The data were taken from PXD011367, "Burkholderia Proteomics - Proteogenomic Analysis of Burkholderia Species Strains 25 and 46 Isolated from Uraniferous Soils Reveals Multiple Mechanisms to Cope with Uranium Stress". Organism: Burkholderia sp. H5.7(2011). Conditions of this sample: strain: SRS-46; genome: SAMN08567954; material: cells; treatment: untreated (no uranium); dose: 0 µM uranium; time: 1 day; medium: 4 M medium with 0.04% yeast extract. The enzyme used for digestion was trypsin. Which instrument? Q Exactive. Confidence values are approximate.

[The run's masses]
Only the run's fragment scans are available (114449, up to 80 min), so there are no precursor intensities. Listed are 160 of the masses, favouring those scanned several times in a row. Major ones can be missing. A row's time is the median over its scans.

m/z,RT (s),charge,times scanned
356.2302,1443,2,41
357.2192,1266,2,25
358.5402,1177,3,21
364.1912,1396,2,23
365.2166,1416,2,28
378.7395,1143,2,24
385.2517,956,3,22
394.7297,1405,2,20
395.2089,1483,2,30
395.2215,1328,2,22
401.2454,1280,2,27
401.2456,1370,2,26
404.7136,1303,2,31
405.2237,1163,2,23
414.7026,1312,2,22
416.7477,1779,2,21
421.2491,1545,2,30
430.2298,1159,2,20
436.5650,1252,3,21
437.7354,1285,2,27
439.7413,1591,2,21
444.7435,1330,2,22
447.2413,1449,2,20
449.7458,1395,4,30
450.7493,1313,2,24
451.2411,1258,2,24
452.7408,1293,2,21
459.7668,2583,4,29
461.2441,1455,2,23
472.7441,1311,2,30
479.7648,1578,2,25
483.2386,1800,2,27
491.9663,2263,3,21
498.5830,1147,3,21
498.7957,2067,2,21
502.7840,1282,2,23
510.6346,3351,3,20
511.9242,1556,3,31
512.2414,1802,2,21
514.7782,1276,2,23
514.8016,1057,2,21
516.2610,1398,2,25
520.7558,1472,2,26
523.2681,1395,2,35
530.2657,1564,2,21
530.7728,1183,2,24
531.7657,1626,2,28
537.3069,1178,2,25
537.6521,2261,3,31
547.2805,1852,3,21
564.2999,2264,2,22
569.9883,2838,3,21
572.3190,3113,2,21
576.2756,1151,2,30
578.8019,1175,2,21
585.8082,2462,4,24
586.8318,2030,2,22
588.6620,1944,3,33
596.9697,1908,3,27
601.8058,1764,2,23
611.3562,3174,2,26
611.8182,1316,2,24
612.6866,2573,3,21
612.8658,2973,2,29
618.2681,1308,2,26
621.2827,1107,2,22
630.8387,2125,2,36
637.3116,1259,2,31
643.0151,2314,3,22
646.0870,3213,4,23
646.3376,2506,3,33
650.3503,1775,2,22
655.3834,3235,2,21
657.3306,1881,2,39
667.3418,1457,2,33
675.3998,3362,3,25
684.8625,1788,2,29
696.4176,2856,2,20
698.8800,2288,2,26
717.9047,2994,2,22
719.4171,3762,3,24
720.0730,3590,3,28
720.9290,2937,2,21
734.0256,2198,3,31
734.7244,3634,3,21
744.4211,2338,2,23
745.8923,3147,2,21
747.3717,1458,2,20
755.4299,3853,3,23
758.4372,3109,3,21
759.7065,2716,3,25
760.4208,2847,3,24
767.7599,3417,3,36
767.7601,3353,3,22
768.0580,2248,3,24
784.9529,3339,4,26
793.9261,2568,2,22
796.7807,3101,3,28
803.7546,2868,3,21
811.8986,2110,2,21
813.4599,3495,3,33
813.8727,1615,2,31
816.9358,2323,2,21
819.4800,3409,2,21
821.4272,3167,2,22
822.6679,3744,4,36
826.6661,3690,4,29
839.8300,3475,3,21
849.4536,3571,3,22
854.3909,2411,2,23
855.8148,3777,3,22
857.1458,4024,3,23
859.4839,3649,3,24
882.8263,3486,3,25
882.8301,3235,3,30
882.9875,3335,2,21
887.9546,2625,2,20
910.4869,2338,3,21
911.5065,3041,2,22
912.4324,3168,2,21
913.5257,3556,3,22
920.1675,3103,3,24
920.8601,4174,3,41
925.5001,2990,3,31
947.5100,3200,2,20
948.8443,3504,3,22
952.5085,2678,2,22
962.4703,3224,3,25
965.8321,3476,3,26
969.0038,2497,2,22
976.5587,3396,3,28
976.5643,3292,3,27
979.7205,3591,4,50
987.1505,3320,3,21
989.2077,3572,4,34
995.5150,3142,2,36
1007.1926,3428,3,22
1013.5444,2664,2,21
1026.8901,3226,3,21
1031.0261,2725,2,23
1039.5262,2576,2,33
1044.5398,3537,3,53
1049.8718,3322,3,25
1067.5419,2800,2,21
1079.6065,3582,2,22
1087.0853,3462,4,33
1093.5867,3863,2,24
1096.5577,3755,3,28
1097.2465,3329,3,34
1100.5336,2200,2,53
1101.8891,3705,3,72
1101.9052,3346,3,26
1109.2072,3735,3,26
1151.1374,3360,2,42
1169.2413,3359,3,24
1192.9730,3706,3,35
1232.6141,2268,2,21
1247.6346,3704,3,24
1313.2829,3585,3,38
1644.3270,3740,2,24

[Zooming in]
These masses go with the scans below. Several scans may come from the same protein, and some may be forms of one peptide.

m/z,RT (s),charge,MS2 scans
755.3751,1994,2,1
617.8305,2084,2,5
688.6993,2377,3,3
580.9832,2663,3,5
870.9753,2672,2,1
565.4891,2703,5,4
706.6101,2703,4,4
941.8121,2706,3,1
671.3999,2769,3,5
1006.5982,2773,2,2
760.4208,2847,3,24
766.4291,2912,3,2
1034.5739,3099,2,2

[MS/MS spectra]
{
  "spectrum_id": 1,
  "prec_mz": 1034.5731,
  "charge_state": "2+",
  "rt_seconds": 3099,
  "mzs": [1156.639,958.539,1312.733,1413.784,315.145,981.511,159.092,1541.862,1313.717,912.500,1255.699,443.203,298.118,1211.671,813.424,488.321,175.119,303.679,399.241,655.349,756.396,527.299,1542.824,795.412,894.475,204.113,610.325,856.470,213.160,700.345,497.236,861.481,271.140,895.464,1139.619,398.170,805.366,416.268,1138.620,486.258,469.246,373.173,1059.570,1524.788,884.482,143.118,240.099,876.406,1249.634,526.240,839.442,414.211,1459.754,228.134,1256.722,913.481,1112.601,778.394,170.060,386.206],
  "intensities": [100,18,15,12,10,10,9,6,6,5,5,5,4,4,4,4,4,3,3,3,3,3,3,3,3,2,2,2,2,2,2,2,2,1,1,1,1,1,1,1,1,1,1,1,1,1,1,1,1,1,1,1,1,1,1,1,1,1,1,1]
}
Matches:
- LVWQQTGVPTPPFETVLR [almost certain]
Peak assignments: y1 at 175.119; y4 at 488.321; y7 at 861.481; y8 at 958.539; y9 at 1059.570; y10 at 1156.639; y11 at 1255.699; y12 at 1312.733; y13 at 1413.784; y14 at 1541.862; b2 at 213.160; b3 at 399.241; b4 at 527.299; b5 at 655.349; b6 at 756.396; b7 at 813.424; b8 at 912.500; y10-H2O at 1138.620; y10-NH3 at 1139.619; y14-NH3 at 1524.788; b7-H2O at 795.412; b8-H2O at 894.475; b8-NH3 at 895.464; int WQ at 315.145; int QTGV at 386.206; int WQQ at 443.203; immonium W at 159.092

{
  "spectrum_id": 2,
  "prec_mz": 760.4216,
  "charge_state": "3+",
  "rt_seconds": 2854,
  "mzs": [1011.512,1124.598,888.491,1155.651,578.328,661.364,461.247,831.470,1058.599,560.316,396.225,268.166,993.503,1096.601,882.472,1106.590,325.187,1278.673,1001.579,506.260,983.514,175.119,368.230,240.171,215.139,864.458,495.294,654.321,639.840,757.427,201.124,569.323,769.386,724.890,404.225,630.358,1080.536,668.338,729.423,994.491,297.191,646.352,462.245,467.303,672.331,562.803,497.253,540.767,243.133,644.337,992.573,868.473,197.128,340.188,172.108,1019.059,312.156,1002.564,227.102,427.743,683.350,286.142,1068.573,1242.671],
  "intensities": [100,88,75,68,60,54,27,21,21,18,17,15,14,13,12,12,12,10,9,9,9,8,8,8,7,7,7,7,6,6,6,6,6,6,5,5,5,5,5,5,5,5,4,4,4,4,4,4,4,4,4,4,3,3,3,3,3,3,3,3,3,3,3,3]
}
Matches: unassigned

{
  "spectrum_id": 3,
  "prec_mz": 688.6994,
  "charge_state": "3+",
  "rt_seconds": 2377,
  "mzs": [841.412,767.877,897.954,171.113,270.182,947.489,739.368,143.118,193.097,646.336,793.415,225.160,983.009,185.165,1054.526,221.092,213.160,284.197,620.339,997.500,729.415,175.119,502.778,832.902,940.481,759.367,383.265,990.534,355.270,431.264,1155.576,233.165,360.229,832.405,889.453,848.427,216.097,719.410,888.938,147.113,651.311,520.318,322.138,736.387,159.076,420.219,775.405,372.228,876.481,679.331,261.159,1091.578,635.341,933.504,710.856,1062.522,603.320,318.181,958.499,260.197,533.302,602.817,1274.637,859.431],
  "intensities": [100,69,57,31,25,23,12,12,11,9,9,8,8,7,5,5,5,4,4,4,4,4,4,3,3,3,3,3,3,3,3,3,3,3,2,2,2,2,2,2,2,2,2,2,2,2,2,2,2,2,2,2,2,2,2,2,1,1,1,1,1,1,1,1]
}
Matches:
- VAVLFGGESAEREVSLTSGR [almost certain]
Peak assignments: y1 at 175.119; y4 at 420.219; y5 at 533.302; y6 at 620.339; y7 at 719.410; y9++ at 502.778; y11++ at 602.817; y12++ at 646.336; y13++ at 710.856; y14++ at 739.368; y15++ at 767.877; y16++ at 841.412; y17++ at 897.954; y18++ at 947.489; y19++ at 983.009; b2 at 171.113; b3 at 270.182; b4 at 383.265; y12-NH3 at 1274.637; y15-NH3++ at 759.367; y16-H2O++ at 832.405; y16-NH3++ at 832.902; a2 at 143.118; a4 at 355.270; int SA at 159.076; int VL-CO at 185.165; int VL at 213.160; int LF-CO at 233.165; int LF at 261.159; int AVL at 284.197; int LFG at 318.181; int VLF at 360.229; int AVLF at 431.264; y11++ iso1 at 603.320

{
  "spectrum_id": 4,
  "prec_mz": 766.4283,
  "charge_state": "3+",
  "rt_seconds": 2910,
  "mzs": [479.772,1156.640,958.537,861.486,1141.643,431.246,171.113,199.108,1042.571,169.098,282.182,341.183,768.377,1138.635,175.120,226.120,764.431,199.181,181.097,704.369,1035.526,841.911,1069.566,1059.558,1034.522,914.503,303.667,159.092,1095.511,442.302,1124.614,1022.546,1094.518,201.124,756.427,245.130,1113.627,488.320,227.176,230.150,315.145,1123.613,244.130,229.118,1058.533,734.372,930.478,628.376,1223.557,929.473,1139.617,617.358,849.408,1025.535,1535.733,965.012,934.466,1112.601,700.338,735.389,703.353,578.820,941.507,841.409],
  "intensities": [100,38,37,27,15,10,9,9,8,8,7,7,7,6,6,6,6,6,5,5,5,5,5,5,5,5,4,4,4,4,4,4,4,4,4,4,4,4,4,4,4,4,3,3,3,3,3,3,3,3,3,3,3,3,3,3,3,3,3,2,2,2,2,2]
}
Compared with scan 1, this peptide measures about 229.13 Da heavier. The peaks in common include scan 1's y1, y4, y7, y8 and y10. Moved by the same mass: that scan's b2 to 442.302 (b4 here), b3 to 628.376 (b5 here), b7 to 1042.571 (b9 here), b8 to 1141.643 (b10 here).
Matches:
- TKLVWQQTGVPTPPFETVLR [almost certain]
Peak assignments: y1 at 175.120; y4 at 488.320; y5 at 617.358; y6 at 764.431; y7 at 861.486; y7++ at 431.246; y8 at 958.537; y8++ at 479.772; y10 at 1156.640; y10++ at 578.820; b2 at 230.150; b4 at 442.302; b5 at 628.376; b9 at 1042.571; b10 at 1141.643; y8-NH3 at 941.507; y10-H2O at 1138.635; y10-NH3 at 1139.617; b9-NH3 at 1025.535; b10-NH3 at 1124.614; int PT-CO at 171.113; int PT-H2O at 181.097; int PT at 199.108; int TV at 201.124; int PF at 245.130; int WQ at 315.145; immonium W at 159.092

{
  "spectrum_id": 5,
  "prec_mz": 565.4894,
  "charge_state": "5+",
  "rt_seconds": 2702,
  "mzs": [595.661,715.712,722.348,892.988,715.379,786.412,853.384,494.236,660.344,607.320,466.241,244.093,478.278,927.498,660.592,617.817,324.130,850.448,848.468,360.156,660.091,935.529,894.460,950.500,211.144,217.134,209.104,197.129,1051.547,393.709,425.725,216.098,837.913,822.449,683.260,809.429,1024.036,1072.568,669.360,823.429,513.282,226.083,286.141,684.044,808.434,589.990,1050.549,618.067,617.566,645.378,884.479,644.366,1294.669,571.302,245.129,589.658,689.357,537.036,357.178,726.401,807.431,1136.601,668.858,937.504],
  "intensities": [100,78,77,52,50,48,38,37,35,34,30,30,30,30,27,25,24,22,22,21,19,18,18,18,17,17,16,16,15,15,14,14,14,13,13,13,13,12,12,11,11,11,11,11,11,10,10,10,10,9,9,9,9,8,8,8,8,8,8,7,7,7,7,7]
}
Matches:
- DAGIDAHPFDPAERPLASLKDEGFVR [highly likely]
Peak assignments: y4 at 478.278; y5 at 607.320; y6 at 722.348; y7 at 850.448; y7++ at 425.725; y16++ at 892.988; y16+++ at 595.661; y17++ at 950.500; y18++ at 1024.036; y19++ at 1072.568; y19+++ at 715.379; b3 at 244.093; b4 at 357.178; b20++ at 1051.547; y16-NH3++ at 884.479; b3-H2O at 226.083; a3 at 216.098; int GID at 286.141; int DAH at 324.130; int PFD at 360.156; y19+++ iso1 at 715.712

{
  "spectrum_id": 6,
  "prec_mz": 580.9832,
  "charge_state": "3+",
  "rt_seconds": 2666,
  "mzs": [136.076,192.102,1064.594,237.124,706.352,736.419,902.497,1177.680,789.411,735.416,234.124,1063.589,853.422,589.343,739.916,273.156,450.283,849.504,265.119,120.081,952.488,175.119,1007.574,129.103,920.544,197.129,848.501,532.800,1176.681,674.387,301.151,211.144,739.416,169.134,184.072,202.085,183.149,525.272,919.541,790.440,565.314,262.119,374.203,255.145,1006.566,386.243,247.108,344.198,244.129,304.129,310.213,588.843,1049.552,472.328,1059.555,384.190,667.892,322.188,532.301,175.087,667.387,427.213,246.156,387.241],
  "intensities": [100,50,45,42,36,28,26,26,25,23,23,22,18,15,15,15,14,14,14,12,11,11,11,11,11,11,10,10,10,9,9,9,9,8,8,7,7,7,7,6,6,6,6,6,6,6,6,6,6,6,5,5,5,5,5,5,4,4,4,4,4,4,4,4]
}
Matches:
- YTGSGVLGSALGLDKFR [almost certain]
Peak assignments: y1 at 175.119; y2 at 322.188; y3 at 450.283; y4 at 565.314; y6 at 735.416; y7 at 848.501; y8 at 919.541; y9 at 1006.566; y10 at 1063.589; y10++ at 532.301; y11 at 1176.681; y11++ at 588.843; b2 at 265.119; b2-H2O at 247.108; b3-H2O at 304.129; a2 at 237.124; int SGV at 244.129; int GSGV at 301.151; immonium F at 120.081; immonium Y at 136.076

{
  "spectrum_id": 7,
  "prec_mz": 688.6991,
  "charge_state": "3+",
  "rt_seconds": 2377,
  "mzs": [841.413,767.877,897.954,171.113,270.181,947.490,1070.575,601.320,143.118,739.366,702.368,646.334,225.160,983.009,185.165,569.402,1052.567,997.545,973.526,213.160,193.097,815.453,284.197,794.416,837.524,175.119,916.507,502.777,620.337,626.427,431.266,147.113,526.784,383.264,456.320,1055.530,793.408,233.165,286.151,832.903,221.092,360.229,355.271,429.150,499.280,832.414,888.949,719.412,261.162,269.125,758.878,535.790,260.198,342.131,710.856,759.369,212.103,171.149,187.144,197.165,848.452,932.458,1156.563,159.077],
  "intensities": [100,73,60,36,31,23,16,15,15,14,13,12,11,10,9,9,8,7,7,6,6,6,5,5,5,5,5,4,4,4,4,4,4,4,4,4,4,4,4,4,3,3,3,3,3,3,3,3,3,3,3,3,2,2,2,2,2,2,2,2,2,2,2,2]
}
Same precursor as scan 3 and at about the same time. Recurring here: that scan's y12++, y13++, y14++, y15++, y16++, y17++, y18++ and y19++.
Matches:
- VAVLFGGESAEREVSLTSGR [almost certain]
Peak assignments: y1 at 175.119; y6 at 620.337; y7 at 719.412; y8 at 848.452; y9++ at 502.777; y12++ at 646.334; y13++ at 710.856; y14++ at 739.366; y15++ at 767.877; y16++ at 841.413; y17++ at 897.954; y18++ at 947.490; y19++ at 983.009; b2 at 171.113; b3 at 270.181; b4 at 383.264; y15-H2O++ at 758.878; y15-NH3++ at 759.369; y16-H2O++ at 832.414; y16-NH3++ at 832.903; y17-H2O++ at 888.949; a2 at 143.118; a4 at 355.271; int SA at 159.077; int VL-CO at 185.165; int VL at 213.160; int LF-CO at 233.165; int LF at 261.162; int AVL at 284.197; int ER at 286.151; int VLF at 360.229; int AVLF at 431.266

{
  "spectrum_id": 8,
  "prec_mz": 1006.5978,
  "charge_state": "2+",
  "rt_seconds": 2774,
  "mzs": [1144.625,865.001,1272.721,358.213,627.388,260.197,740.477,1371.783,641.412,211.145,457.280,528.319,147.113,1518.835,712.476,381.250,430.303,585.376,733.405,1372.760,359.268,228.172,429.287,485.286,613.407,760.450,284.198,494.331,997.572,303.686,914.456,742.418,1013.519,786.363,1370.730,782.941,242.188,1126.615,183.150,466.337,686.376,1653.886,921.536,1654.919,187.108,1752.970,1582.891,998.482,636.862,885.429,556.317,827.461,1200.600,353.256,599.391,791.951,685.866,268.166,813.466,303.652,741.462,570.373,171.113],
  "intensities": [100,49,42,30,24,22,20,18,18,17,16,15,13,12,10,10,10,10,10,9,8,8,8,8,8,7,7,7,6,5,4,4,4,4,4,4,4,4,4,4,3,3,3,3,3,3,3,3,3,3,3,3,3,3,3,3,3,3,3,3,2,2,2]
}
Matches:
- LGLPLFVKPASEGSSVAVLK [almost certain]
Peak assignments: y1 at 147.113; y2 at 260.197; y3 at 359.268; y4 at 430.303; y8 at 760.450; y12 at 1144.625; y13 at 1272.721; y13++ at 636.862; y14 at 1371.783; y15 at 1518.835; y17++ at 865.001; y18++ at 921.536; b2 at 171.113; b3 at 284.198; b4 at 381.250; b5 at 494.331; b6 at 641.412; b7 at 740.477; b15++ at 742.418; b16 at 1582.891; b16++ at 791.951; b17++ at 827.461; b18 at 1752.970; y2-H2O at 242.188; y12-H2O at 1126.615; b15-H2O++ at 733.405; b16-H2O++ at 782.941; a4 at 353.256; a5 at 466.337; a6 at 613.407; a7 at 712.476; precursor-H2O++ at 997.572; int LP-CO at 183.150; int SV at 187.108; int LP at 211.145; int VK at 228.172; int GLP at 268.166; int PLF at 358.213; int PLFV at 457.280; int PLFVK at 585.376

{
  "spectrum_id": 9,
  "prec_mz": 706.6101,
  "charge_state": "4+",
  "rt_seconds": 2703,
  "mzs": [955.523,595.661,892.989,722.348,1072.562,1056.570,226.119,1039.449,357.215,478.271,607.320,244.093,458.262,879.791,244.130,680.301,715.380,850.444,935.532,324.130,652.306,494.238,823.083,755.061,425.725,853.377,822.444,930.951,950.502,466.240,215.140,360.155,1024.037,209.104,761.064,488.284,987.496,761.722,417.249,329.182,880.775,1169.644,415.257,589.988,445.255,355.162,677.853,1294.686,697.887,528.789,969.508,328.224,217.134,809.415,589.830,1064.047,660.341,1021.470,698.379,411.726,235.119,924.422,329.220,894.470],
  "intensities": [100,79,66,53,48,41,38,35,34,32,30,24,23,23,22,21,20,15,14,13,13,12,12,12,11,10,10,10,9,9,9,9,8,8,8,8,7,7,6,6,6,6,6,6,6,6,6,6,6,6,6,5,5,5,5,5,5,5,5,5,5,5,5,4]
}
The same neutral mass as scan 5, in a different charge state and at about the same time. Shared peaks include that scan's y7, y7++, y16++, y16+++, y17++, y18++, y19++ and y19+++.
Matches:
- DAGIDAHPFDPAERPLASLKDEGFVR [almost certain]
Peak assignments: y5 at 607.320; y6 at 722.348; y7 at 850.444; y7++ at 425.725; y16++ at 892.989; y16+++ at 595.661; y17++ at 950.502; y18++ at 1024.037; y19++ at 1072.562; y19+++ at 715.380; y20+++ at 761.064; y22+++ at 823.083; y24+++ at 879.791; y25++++ at 677.853; b3 at 244.093; b7 at 680.301; b9 at 924.422; b10 at 1039.449; b18++ at 930.951; b19++ at 987.496; y19-NH3++ at 1064.047; a7 at 652.306; int AH at 209.104; int HP at 235.119; int KD at 244.130; int DAH at 324.130; int SLK at 329.220; int LKD at 357.215; int PFD at 360.155

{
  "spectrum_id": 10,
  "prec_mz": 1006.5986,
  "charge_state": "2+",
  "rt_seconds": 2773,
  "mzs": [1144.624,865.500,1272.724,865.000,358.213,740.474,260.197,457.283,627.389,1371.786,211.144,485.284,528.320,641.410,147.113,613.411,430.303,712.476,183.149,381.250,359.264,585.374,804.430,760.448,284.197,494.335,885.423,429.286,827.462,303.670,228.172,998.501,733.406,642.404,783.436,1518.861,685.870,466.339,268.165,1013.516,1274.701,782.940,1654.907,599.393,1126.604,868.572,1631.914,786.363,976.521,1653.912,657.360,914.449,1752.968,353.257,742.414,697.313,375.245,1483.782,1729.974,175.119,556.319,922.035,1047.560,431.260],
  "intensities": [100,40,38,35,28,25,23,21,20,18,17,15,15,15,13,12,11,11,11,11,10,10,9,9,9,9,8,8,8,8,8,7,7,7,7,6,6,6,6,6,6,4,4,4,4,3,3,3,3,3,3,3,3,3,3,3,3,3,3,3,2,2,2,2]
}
The same precursor as scan 8 and at about the same time. Shared peaks include that scan's y3, y4, y8, y12, y13, y14, y15 and y17++.
Matches:
- LGLPLFVKPASEGSSVAVLK [almost certain]
Peak assignments: y1 at 147.113; y2 at 260.197; y3 at 359.264; y4 at 430.303; y8 at 760.448; y10 at 976.521; y11 at 1047.560; y12 at 1144.624; y13 at 1272.724; y14 at 1371.786; y15 at 1518.861; y16 at 1631.914; y17++ at 865.000; b3 at 284.197; b4 at 381.250; b5 at 494.335; b6 at 641.410; b7 at 740.474; b8 at 868.572; b15++ at 742.414; b17 at 1653.912; b17++ at 827.462; b18 at 1752.968; y12-H2O at 1126.604; b15-H2O++ at 733.406; b16-H2O++ at 782.940; b16-NH3++ at 783.436; a4 at 353.257; a5 at 466.339; a6 at 613.411; a7 at 712.476; int LP-CO at 183.149; int LP at 211.144; int VK at 228.172; int GLP at 268.165; int PLF at 358.213; int PLFV at 457.283; int PLFVK at 585.374; y17++ iso1 at 865.500; b17 iso1 at 1654.907

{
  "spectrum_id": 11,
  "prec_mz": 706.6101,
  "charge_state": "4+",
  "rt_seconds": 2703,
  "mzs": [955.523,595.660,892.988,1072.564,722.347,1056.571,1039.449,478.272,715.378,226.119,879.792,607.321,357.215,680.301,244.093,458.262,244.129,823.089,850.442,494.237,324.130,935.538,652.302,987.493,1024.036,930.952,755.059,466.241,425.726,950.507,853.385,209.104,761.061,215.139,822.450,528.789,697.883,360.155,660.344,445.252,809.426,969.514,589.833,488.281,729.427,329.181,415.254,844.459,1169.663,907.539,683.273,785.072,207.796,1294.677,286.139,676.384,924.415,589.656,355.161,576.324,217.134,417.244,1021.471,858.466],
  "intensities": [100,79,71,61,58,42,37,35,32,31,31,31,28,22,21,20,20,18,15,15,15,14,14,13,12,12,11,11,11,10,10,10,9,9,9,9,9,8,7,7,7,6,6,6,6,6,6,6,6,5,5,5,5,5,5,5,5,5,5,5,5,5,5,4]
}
The same precursor as scan 9 and at about the same time. The peaks in common include scan 9's y16+++, y17++, y18++, y19++, y19+++, y20+++, y22+++ and y24+++.
Matches:
- DAGIDAHPFDPAERPLASLKDEGFVR [almost certain]
Peak assignments: y5 at 607.321; y6 at 722.347; y7 at 850.442; y7++ at 425.726; y15++ at 844.459; y16++ at 892.988; y16+++ at 595.660; y17++ at 950.507; y18++ at 1024.036; y19++ at 1072.564; y19+++ at 715.378; y20+++ at 761.061; y22+++ at 823.089; y24+++ at 879.792; b3 at 244.093; b7 at 680.301; b9 at 924.415; b10 at 1039.449; b18++ at 930.952; b19++ at 987.493; a7 at 652.302; int AH at 209.104; int KD at 244.129; int GID at 286.139; int DAH at 324.130; int LKD at 357.215; int PFD at 360.155

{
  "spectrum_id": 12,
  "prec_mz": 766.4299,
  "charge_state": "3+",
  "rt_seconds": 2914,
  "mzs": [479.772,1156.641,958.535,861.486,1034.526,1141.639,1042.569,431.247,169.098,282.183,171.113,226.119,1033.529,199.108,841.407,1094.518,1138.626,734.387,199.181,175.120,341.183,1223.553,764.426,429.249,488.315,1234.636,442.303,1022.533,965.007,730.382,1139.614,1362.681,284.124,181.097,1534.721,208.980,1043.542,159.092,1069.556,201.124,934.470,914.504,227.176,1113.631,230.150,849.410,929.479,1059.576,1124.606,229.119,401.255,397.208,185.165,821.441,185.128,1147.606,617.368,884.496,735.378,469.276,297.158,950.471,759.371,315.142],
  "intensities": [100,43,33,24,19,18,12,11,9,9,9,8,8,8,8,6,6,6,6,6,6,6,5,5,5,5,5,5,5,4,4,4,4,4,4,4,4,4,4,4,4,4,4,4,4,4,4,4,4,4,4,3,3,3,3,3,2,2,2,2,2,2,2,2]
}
Same precursor as scan 4 and at about the same time. Recurring here: that scan's y4, y5, y6, y7, y7++, y8, y8++ and y10.
Matches:
- TKLVWQQTGVPTPPFETVLR [almost certain]
Peak assignments: y1 at 175.120; y4 at 488.315; y5 at 617.368; y6 at 764.426; y7 at 861.486; y7++ at 431.247; y8 at 958.535; y8++ at 479.772; y9 at 1059.576; y10 at 1156.641; b2 at 230.150; b4 at 442.303; b7 at 884.496; b9 at 1042.569; b10 at 1141.639; y10-H2O at 1138.626; y10-NH3 at 1139.614; b10-NH3 at 1124.606; int PT-CO at 171.113; int PT-H2O at 181.097; int PT at 199.108; int TV at 201.124; immonium W at 159.092

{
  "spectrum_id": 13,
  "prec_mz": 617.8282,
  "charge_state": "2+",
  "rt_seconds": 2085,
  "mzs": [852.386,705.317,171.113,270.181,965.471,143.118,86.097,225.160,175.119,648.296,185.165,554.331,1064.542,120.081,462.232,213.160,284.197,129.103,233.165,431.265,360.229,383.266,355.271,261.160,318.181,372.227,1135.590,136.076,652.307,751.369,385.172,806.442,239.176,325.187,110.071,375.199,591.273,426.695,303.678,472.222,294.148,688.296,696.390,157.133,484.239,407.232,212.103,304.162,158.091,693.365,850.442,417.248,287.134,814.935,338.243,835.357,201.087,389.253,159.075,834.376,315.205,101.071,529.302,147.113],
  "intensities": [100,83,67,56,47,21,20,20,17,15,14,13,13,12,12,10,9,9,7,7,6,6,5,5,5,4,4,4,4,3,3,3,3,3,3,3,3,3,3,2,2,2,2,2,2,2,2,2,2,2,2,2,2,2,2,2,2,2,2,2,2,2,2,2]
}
Relative to scan 7, this peptide measures about 829.43 Da lighter. Shared peaks include that scan's b2, b3, b4 and y1. Shifted by that mass, divided by the ion's charge: that scan's y16++ to 426.695 (y8++ here).
Matches:
- VAVLFGGESAER [almost certain]
Peak assignments: y1 at 175.119; y2 at 304.162; y3 at 375.199; y4 at 462.232; y5 at 591.273; y6 at 648.296; y7 at 705.317; y8 at 852.386; y8++ at 426.695; y9 at 965.471; y10 at 1064.542; b2 at 171.113; b3 at 270.181; b4 at 383.266; y1-NH3 at 158.091; y2-NH3 at 287.134; y7-NH3 at 688.296; y8-H2O at 834.376; y8-NH3 at 835.357; a2 at 143.118; a4 at 355.271; int SA at 159.075; int VL-CO at 185.165; int AE at 201.087; int VL at 213.160; int LF-CO at 233.165; int LF at 261.160; int AVL at 284.197; int LFG at 318.181; int VLF at 360.229; int VLFG at 417.248; int AVLF at 431.265; immonium L/I at 86.097; immonium F at 120.081

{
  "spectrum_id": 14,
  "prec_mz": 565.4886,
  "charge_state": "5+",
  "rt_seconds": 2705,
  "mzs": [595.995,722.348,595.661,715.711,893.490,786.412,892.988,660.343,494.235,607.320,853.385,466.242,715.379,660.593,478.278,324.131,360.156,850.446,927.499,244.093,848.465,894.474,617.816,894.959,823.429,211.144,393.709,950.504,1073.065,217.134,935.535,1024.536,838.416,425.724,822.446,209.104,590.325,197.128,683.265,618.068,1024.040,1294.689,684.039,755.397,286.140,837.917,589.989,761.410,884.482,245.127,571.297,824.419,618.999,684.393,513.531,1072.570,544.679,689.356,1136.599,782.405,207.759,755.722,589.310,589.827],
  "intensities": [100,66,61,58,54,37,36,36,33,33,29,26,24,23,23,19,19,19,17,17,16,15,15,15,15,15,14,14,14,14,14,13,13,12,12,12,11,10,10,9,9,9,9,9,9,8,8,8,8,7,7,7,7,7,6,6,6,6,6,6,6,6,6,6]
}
The same precursor as scan 5 and at about the same time. Shared peaks include that scan's y7, y7++, y16++, y16+++, y17++, y18++, y19++ and y19+++.
Matches:
- DAGIDAHPFDPAERPLASLKDEGFVR [highly likely]
Peak assignments: y4 at 478.278; y5 at 607.320; y6 at 722.348; y7 at 850.446; y7++ at 425.724; y16++ at 892.988; y16+++ at 595.661; y17++ at 950.504; y18++ at 1024.040; y19++ at 1072.570; y19+++ at 715.379; b3 at 244.093; y5-H2O at 589.310; y16-NH3++ at 884.482; int GID at 286.140; int DAH at 324.131; int PFD at 360.156; y16+++ iso1 at 595.995; y19+++ iso1 at 715.711; y16++ iso1 at 893.490; y18++ iso1 at 1024.536; y19++ iso1 at 1073.065

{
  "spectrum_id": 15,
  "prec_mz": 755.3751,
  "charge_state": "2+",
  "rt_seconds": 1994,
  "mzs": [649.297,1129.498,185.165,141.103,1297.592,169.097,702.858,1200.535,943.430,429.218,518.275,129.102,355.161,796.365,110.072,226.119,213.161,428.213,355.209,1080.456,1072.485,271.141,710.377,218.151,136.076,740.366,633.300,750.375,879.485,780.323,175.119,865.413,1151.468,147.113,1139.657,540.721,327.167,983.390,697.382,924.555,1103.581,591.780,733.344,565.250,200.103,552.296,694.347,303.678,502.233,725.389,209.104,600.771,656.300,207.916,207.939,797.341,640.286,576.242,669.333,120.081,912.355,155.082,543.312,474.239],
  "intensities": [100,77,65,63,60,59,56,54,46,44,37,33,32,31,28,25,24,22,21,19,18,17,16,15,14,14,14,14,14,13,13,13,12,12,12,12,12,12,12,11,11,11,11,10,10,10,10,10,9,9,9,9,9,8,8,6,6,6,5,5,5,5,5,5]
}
Matches:
- IVPAGEFYDYHAK [almost certain]
Peak assignments: y1 at 147.113; y2 at 218.151; y3 at 355.209; y4 at 518.275; y5 at 633.300; y6 at 796.365; y7 at 943.430; y8 at 1072.485; y9 at 1129.498; y9++ at 565.250; y10 at 1200.535; y10++ at 600.771; y11 at 1297.592; y11++ at 649.297; b2 at 213.161; y1-H2O at 129.102; y11-H2O++ at 640.286; a2 at 185.165; int PA-CO at 141.103; int PA at 169.097; int HA at 209.104; int PAG at 226.119; int PAGE at 355.161; int PAGEF at 502.233; immonium H at 110.072; immonium F at 120.081; immonium Y at 136.076

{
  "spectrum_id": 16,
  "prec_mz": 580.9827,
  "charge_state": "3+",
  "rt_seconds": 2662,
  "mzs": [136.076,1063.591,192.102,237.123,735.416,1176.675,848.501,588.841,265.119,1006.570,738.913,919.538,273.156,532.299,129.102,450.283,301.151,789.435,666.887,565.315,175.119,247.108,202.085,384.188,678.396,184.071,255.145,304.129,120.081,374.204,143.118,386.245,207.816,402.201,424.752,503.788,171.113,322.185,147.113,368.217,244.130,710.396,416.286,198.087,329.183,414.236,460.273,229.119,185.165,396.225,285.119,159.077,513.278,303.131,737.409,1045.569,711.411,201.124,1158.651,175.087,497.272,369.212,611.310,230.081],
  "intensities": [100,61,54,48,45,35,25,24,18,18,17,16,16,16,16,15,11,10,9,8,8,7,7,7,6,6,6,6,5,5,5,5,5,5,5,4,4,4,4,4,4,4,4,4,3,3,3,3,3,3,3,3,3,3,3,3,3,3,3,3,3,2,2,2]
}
Same precursor as scan 6 and at about the same time. Shared peaks include scan 6's y6, y7, y8, y9, y10, y10++, y11 and y11++.
Matches:
- YTGSGVLGSALGLDKFR [almost certain]
Peak assignments: y1 at 175.119; y2 at 322.185; y3 at 450.283; y4 at 565.315; y5 at 678.396; y6 at 735.416; y7 at 848.501; y7++ at 424.752; y8 at 919.538; y8++ at 460.273; y9 at 1006.570; y9++ at 503.788; y10 at 1063.591; y10++ at 532.299; y11 at 1176.675; y11++ at 588.841; y13++ at 666.887; y14++ at 710.396; y15++ at 738.913; y16++ at 789.435; b2 at 265.119; b2-H2O at 247.108; b3-H2O at 304.129; a2 at 237.123; int LG-CO at 143.118; int TG at 159.077; int LG at 171.113; int LD-CO at 201.124; int LD at 229.119; int DK at 244.130; int GSGV at 301.151; int TGSG at 303.131; int LGSA at 329.183; int GLDK at 414.236; immonium F at 120.081; immonium Y at 136.076

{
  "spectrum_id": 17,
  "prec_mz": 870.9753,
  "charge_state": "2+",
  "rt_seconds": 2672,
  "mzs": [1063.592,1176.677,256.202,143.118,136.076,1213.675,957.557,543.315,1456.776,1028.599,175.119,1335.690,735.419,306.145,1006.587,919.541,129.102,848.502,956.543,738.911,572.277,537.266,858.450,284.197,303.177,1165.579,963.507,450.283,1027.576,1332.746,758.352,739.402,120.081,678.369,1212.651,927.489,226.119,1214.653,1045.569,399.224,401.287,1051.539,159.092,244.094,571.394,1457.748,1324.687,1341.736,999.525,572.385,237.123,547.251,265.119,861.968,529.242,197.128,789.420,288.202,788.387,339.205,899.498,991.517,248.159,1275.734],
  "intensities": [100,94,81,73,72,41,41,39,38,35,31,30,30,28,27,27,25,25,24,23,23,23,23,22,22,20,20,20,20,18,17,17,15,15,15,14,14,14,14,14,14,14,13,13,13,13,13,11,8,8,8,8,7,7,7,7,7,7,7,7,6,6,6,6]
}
Same neutral mass as scan 6, at another charge and at about the same time. Shared peaks include that scan's y1, y3, y6, y7, y8, y9, y10 and y11.
Matches:
- YTGSGVLGSALGLDKFR [almost certain]
Peak assignments: y1 at 175.119; y3 at 450.283; y6 at 735.419; y7 at 848.502; y8 at 919.541; y9 at 1006.587; y10 at 1063.592; y11 at 1176.677; y12 at 1275.734; y13 at 1332.746; y15++ at 738.911; b2 at 265.119; y10-H2O at 1045.569; b6-H2O at 547.251; a2 at 237.123; precursor-H2O++ at 861.968; int LGL at 284.197; int LGLD at 399.224; immonium F at 120.081; immonium Y at 136.076

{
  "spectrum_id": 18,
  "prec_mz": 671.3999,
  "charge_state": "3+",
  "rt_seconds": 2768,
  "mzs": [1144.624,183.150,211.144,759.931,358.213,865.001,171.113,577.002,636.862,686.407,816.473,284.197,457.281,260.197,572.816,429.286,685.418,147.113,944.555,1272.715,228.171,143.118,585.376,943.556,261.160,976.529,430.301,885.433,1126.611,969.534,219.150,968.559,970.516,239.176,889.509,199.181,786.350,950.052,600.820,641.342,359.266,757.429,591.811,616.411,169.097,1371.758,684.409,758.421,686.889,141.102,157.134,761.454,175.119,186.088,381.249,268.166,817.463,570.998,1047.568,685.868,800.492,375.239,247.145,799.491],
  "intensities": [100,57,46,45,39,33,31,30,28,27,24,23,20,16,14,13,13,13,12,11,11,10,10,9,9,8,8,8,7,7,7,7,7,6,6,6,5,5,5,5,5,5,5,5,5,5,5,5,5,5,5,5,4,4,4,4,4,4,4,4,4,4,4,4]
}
Same neutral mass as scan 8, at another charge and at about the same time. The peaks in common include that scan's y1, y2, y3, y4, y12, y13, y13++ and y17++.
Matches:
- LGLPLFVKPASEGSSVAVLK [almost certain]
Peak assignments: y1 at 147.113; y2 at 260.197; y3 at 359.266; y4 at 430.301; y6 at 616.411; y9 at 889.509; y10 at 976.529; y11 at 1047.568; y12 at 1144.624; y12++ at 572.816; y13 at 1272.715; y13++ at 636.862; y15++ at 759.931; y16++ at 816.473; y17++ at 865.001; y17+++ at 577.002; y19++ at 950.052; b2 at 171.113; b3 at 284.197; b4 at 381.249; y7-H2O at 685.418; y12-H2O at 1126.611; a2 at 143.118; int PA-CO at 141.102; int PA at 169.097; int LP-CO at 183.150; int LP at 211.144; int FV-CO at 219.150; int VK at 228.171; int FV at 247.145; int LF at 261.160; int GLP at 268.166; int PLF at 358.213; int FVK at 375.239; int PLFV at 457.281; int PLFVK at 585.376

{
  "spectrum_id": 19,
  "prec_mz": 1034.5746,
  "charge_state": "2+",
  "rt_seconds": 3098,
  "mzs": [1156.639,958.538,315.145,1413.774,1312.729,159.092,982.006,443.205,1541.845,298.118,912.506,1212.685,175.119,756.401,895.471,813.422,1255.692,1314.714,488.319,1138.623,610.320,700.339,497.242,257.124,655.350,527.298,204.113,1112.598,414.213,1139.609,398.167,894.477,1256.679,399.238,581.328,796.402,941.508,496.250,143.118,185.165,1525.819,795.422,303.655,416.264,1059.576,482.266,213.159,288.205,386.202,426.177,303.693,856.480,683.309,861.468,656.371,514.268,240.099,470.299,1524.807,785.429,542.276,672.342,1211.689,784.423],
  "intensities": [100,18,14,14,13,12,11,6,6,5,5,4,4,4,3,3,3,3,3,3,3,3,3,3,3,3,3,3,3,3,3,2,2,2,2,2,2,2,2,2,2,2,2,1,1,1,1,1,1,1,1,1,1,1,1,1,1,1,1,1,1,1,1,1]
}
The same precursor as scan 1 and at about the same time. Shared peaks include scan 1's y7, y8, y9, y10, y11, y12, y13 and y14.
Matches:
- LVWQQTGVPTPPFETVLR [almost certain]
Peak assignments: y1 at 175.119; y2 at 288.205; y4 at 488.319; y7 at 861.468; y8 at 958.538; y9 at 1059.576; y10 at 1156.639; y11 at 1255.692; y12 at 1312.729; y13 at 1413.774; y14 at 1541.845; b2 at 213.159; b3 at 399.238; b4 at 527.298; b5 at 655.350; b6 at 756.401; b7 at 813.422; b8 at 912.506; y8-NH3 at 941.508; y10-H2O at 1138.623; y10-NH3 at 1139.609; y14-NH3 at 1524.807; b7-H2O at 795.422; b7-NH3 at 796.402; b8-H2O at 894.477; b8-NH3 at 895.471; a2 at 185.165; a7 at 785.429; int QQ at 257.124; int WQ at 315.145; int QTGV at 386.202; int VWQ at 414.213; int WQQ at 443.205; int VWQQ at 542.276; immonium W at 159.092; y14-NH3 iso1 at 1525.819

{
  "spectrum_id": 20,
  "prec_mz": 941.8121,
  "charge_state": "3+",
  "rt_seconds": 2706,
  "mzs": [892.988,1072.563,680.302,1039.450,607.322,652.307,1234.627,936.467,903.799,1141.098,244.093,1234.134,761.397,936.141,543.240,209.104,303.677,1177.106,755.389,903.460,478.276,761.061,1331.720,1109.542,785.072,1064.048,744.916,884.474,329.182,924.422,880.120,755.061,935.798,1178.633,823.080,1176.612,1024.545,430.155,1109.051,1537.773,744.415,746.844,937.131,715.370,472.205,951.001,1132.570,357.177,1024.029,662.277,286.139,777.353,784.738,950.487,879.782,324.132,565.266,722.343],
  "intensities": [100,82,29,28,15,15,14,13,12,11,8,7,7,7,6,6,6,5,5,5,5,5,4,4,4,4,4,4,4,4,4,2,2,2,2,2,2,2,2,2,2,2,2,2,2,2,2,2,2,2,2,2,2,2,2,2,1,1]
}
The same neutral mass as scan 9, at another charge and at about the same time. Shared peaks include scan 9's b9, b10, y5, y6, y16++, y18++, y19++ and y24+++.
Matches:
- DAGIDAHPFDPAERPLASLKDEGFVR [almost certain]
Peak assignments: y4 at 478.276; y5 at 607.322; y6 at 722.343; y12 at 1331.720; y13++ at 744.415; y16++ at 892.988; y18++ at 1024.029; y19++ at 1072.563; y20++ at 1141.098; y21++ at 1176.612; y22++ at 1234.134; y24+++ at 879.782; y25+++ at 903.460; b3 at 244.093; b4 at 357.177; b5 at 472.205; b6 at 543.240; b7 at 680.302; b8 at 777.353; b9 at 924.422; b10 at 1039.450; b14++ at 746.844; b21++ at 1109.051; y16-NH3++ at 884.474; y19-NH3++ at 1064.048; y20-NH3++ at 1132.570; a4 at 329.182; a7 at 652.307; precursor-H2O+++ at 935.798; precursor-NH3+++ at 936.141; int AH at 209.104; int GID at 286.139; int DAH at 324.132; y24+++ iso1 at 880.120; y25+++ iso1 at 903.799; precursor-NH3+++ iso1 at 936.467; y21++ iso1 at 1177.106; y22++ iso1 at 1234.627

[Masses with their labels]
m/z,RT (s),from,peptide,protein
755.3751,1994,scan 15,IVPAGEFYDYHAK,ddl
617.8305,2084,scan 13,VAVLFGGESAER,a variant or close relative of ddl
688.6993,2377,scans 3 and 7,VAVLFGGESAEREVSLTSGR,a variant or close relative of ddl
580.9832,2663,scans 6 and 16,YTGSGVLGSALGLDKFR,ddl
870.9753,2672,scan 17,YTGSGVLGSALGLDKFR,ddl
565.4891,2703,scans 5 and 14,DAGIDAHPFDPAERPLASLKDEGFVR,a variant or close relative of ddl
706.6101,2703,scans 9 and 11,DAGIDAHPFDPAERPLASLKDEGFVR,a variant or close relative of ddl
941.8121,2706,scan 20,DAGIDAHPFDPAERPLASLKDEGFVR,a variant or close relative of ddl
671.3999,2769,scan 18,LGLPLFVKPASEGSSVAVLK,ddl
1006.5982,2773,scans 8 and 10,LGLPLFVKPASEGSSVAVLK,ddl
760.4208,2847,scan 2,unknown,-
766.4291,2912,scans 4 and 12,TKLVWQQTGVPTPPFETVLR,ddl
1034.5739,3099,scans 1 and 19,LVWQQTGVPTPPFETVLR,ddl

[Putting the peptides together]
- Scans 1, 3, 4, 5, 6, 7, 8, 9, 10, 11, 12, 13, 14, 15, 16, 17, 18, 19 and 20: 8 peptides of D-alanine--D-alanine ligase (ddl, A0A103ZV95, Burkholderia cepacia) or of its close relatives.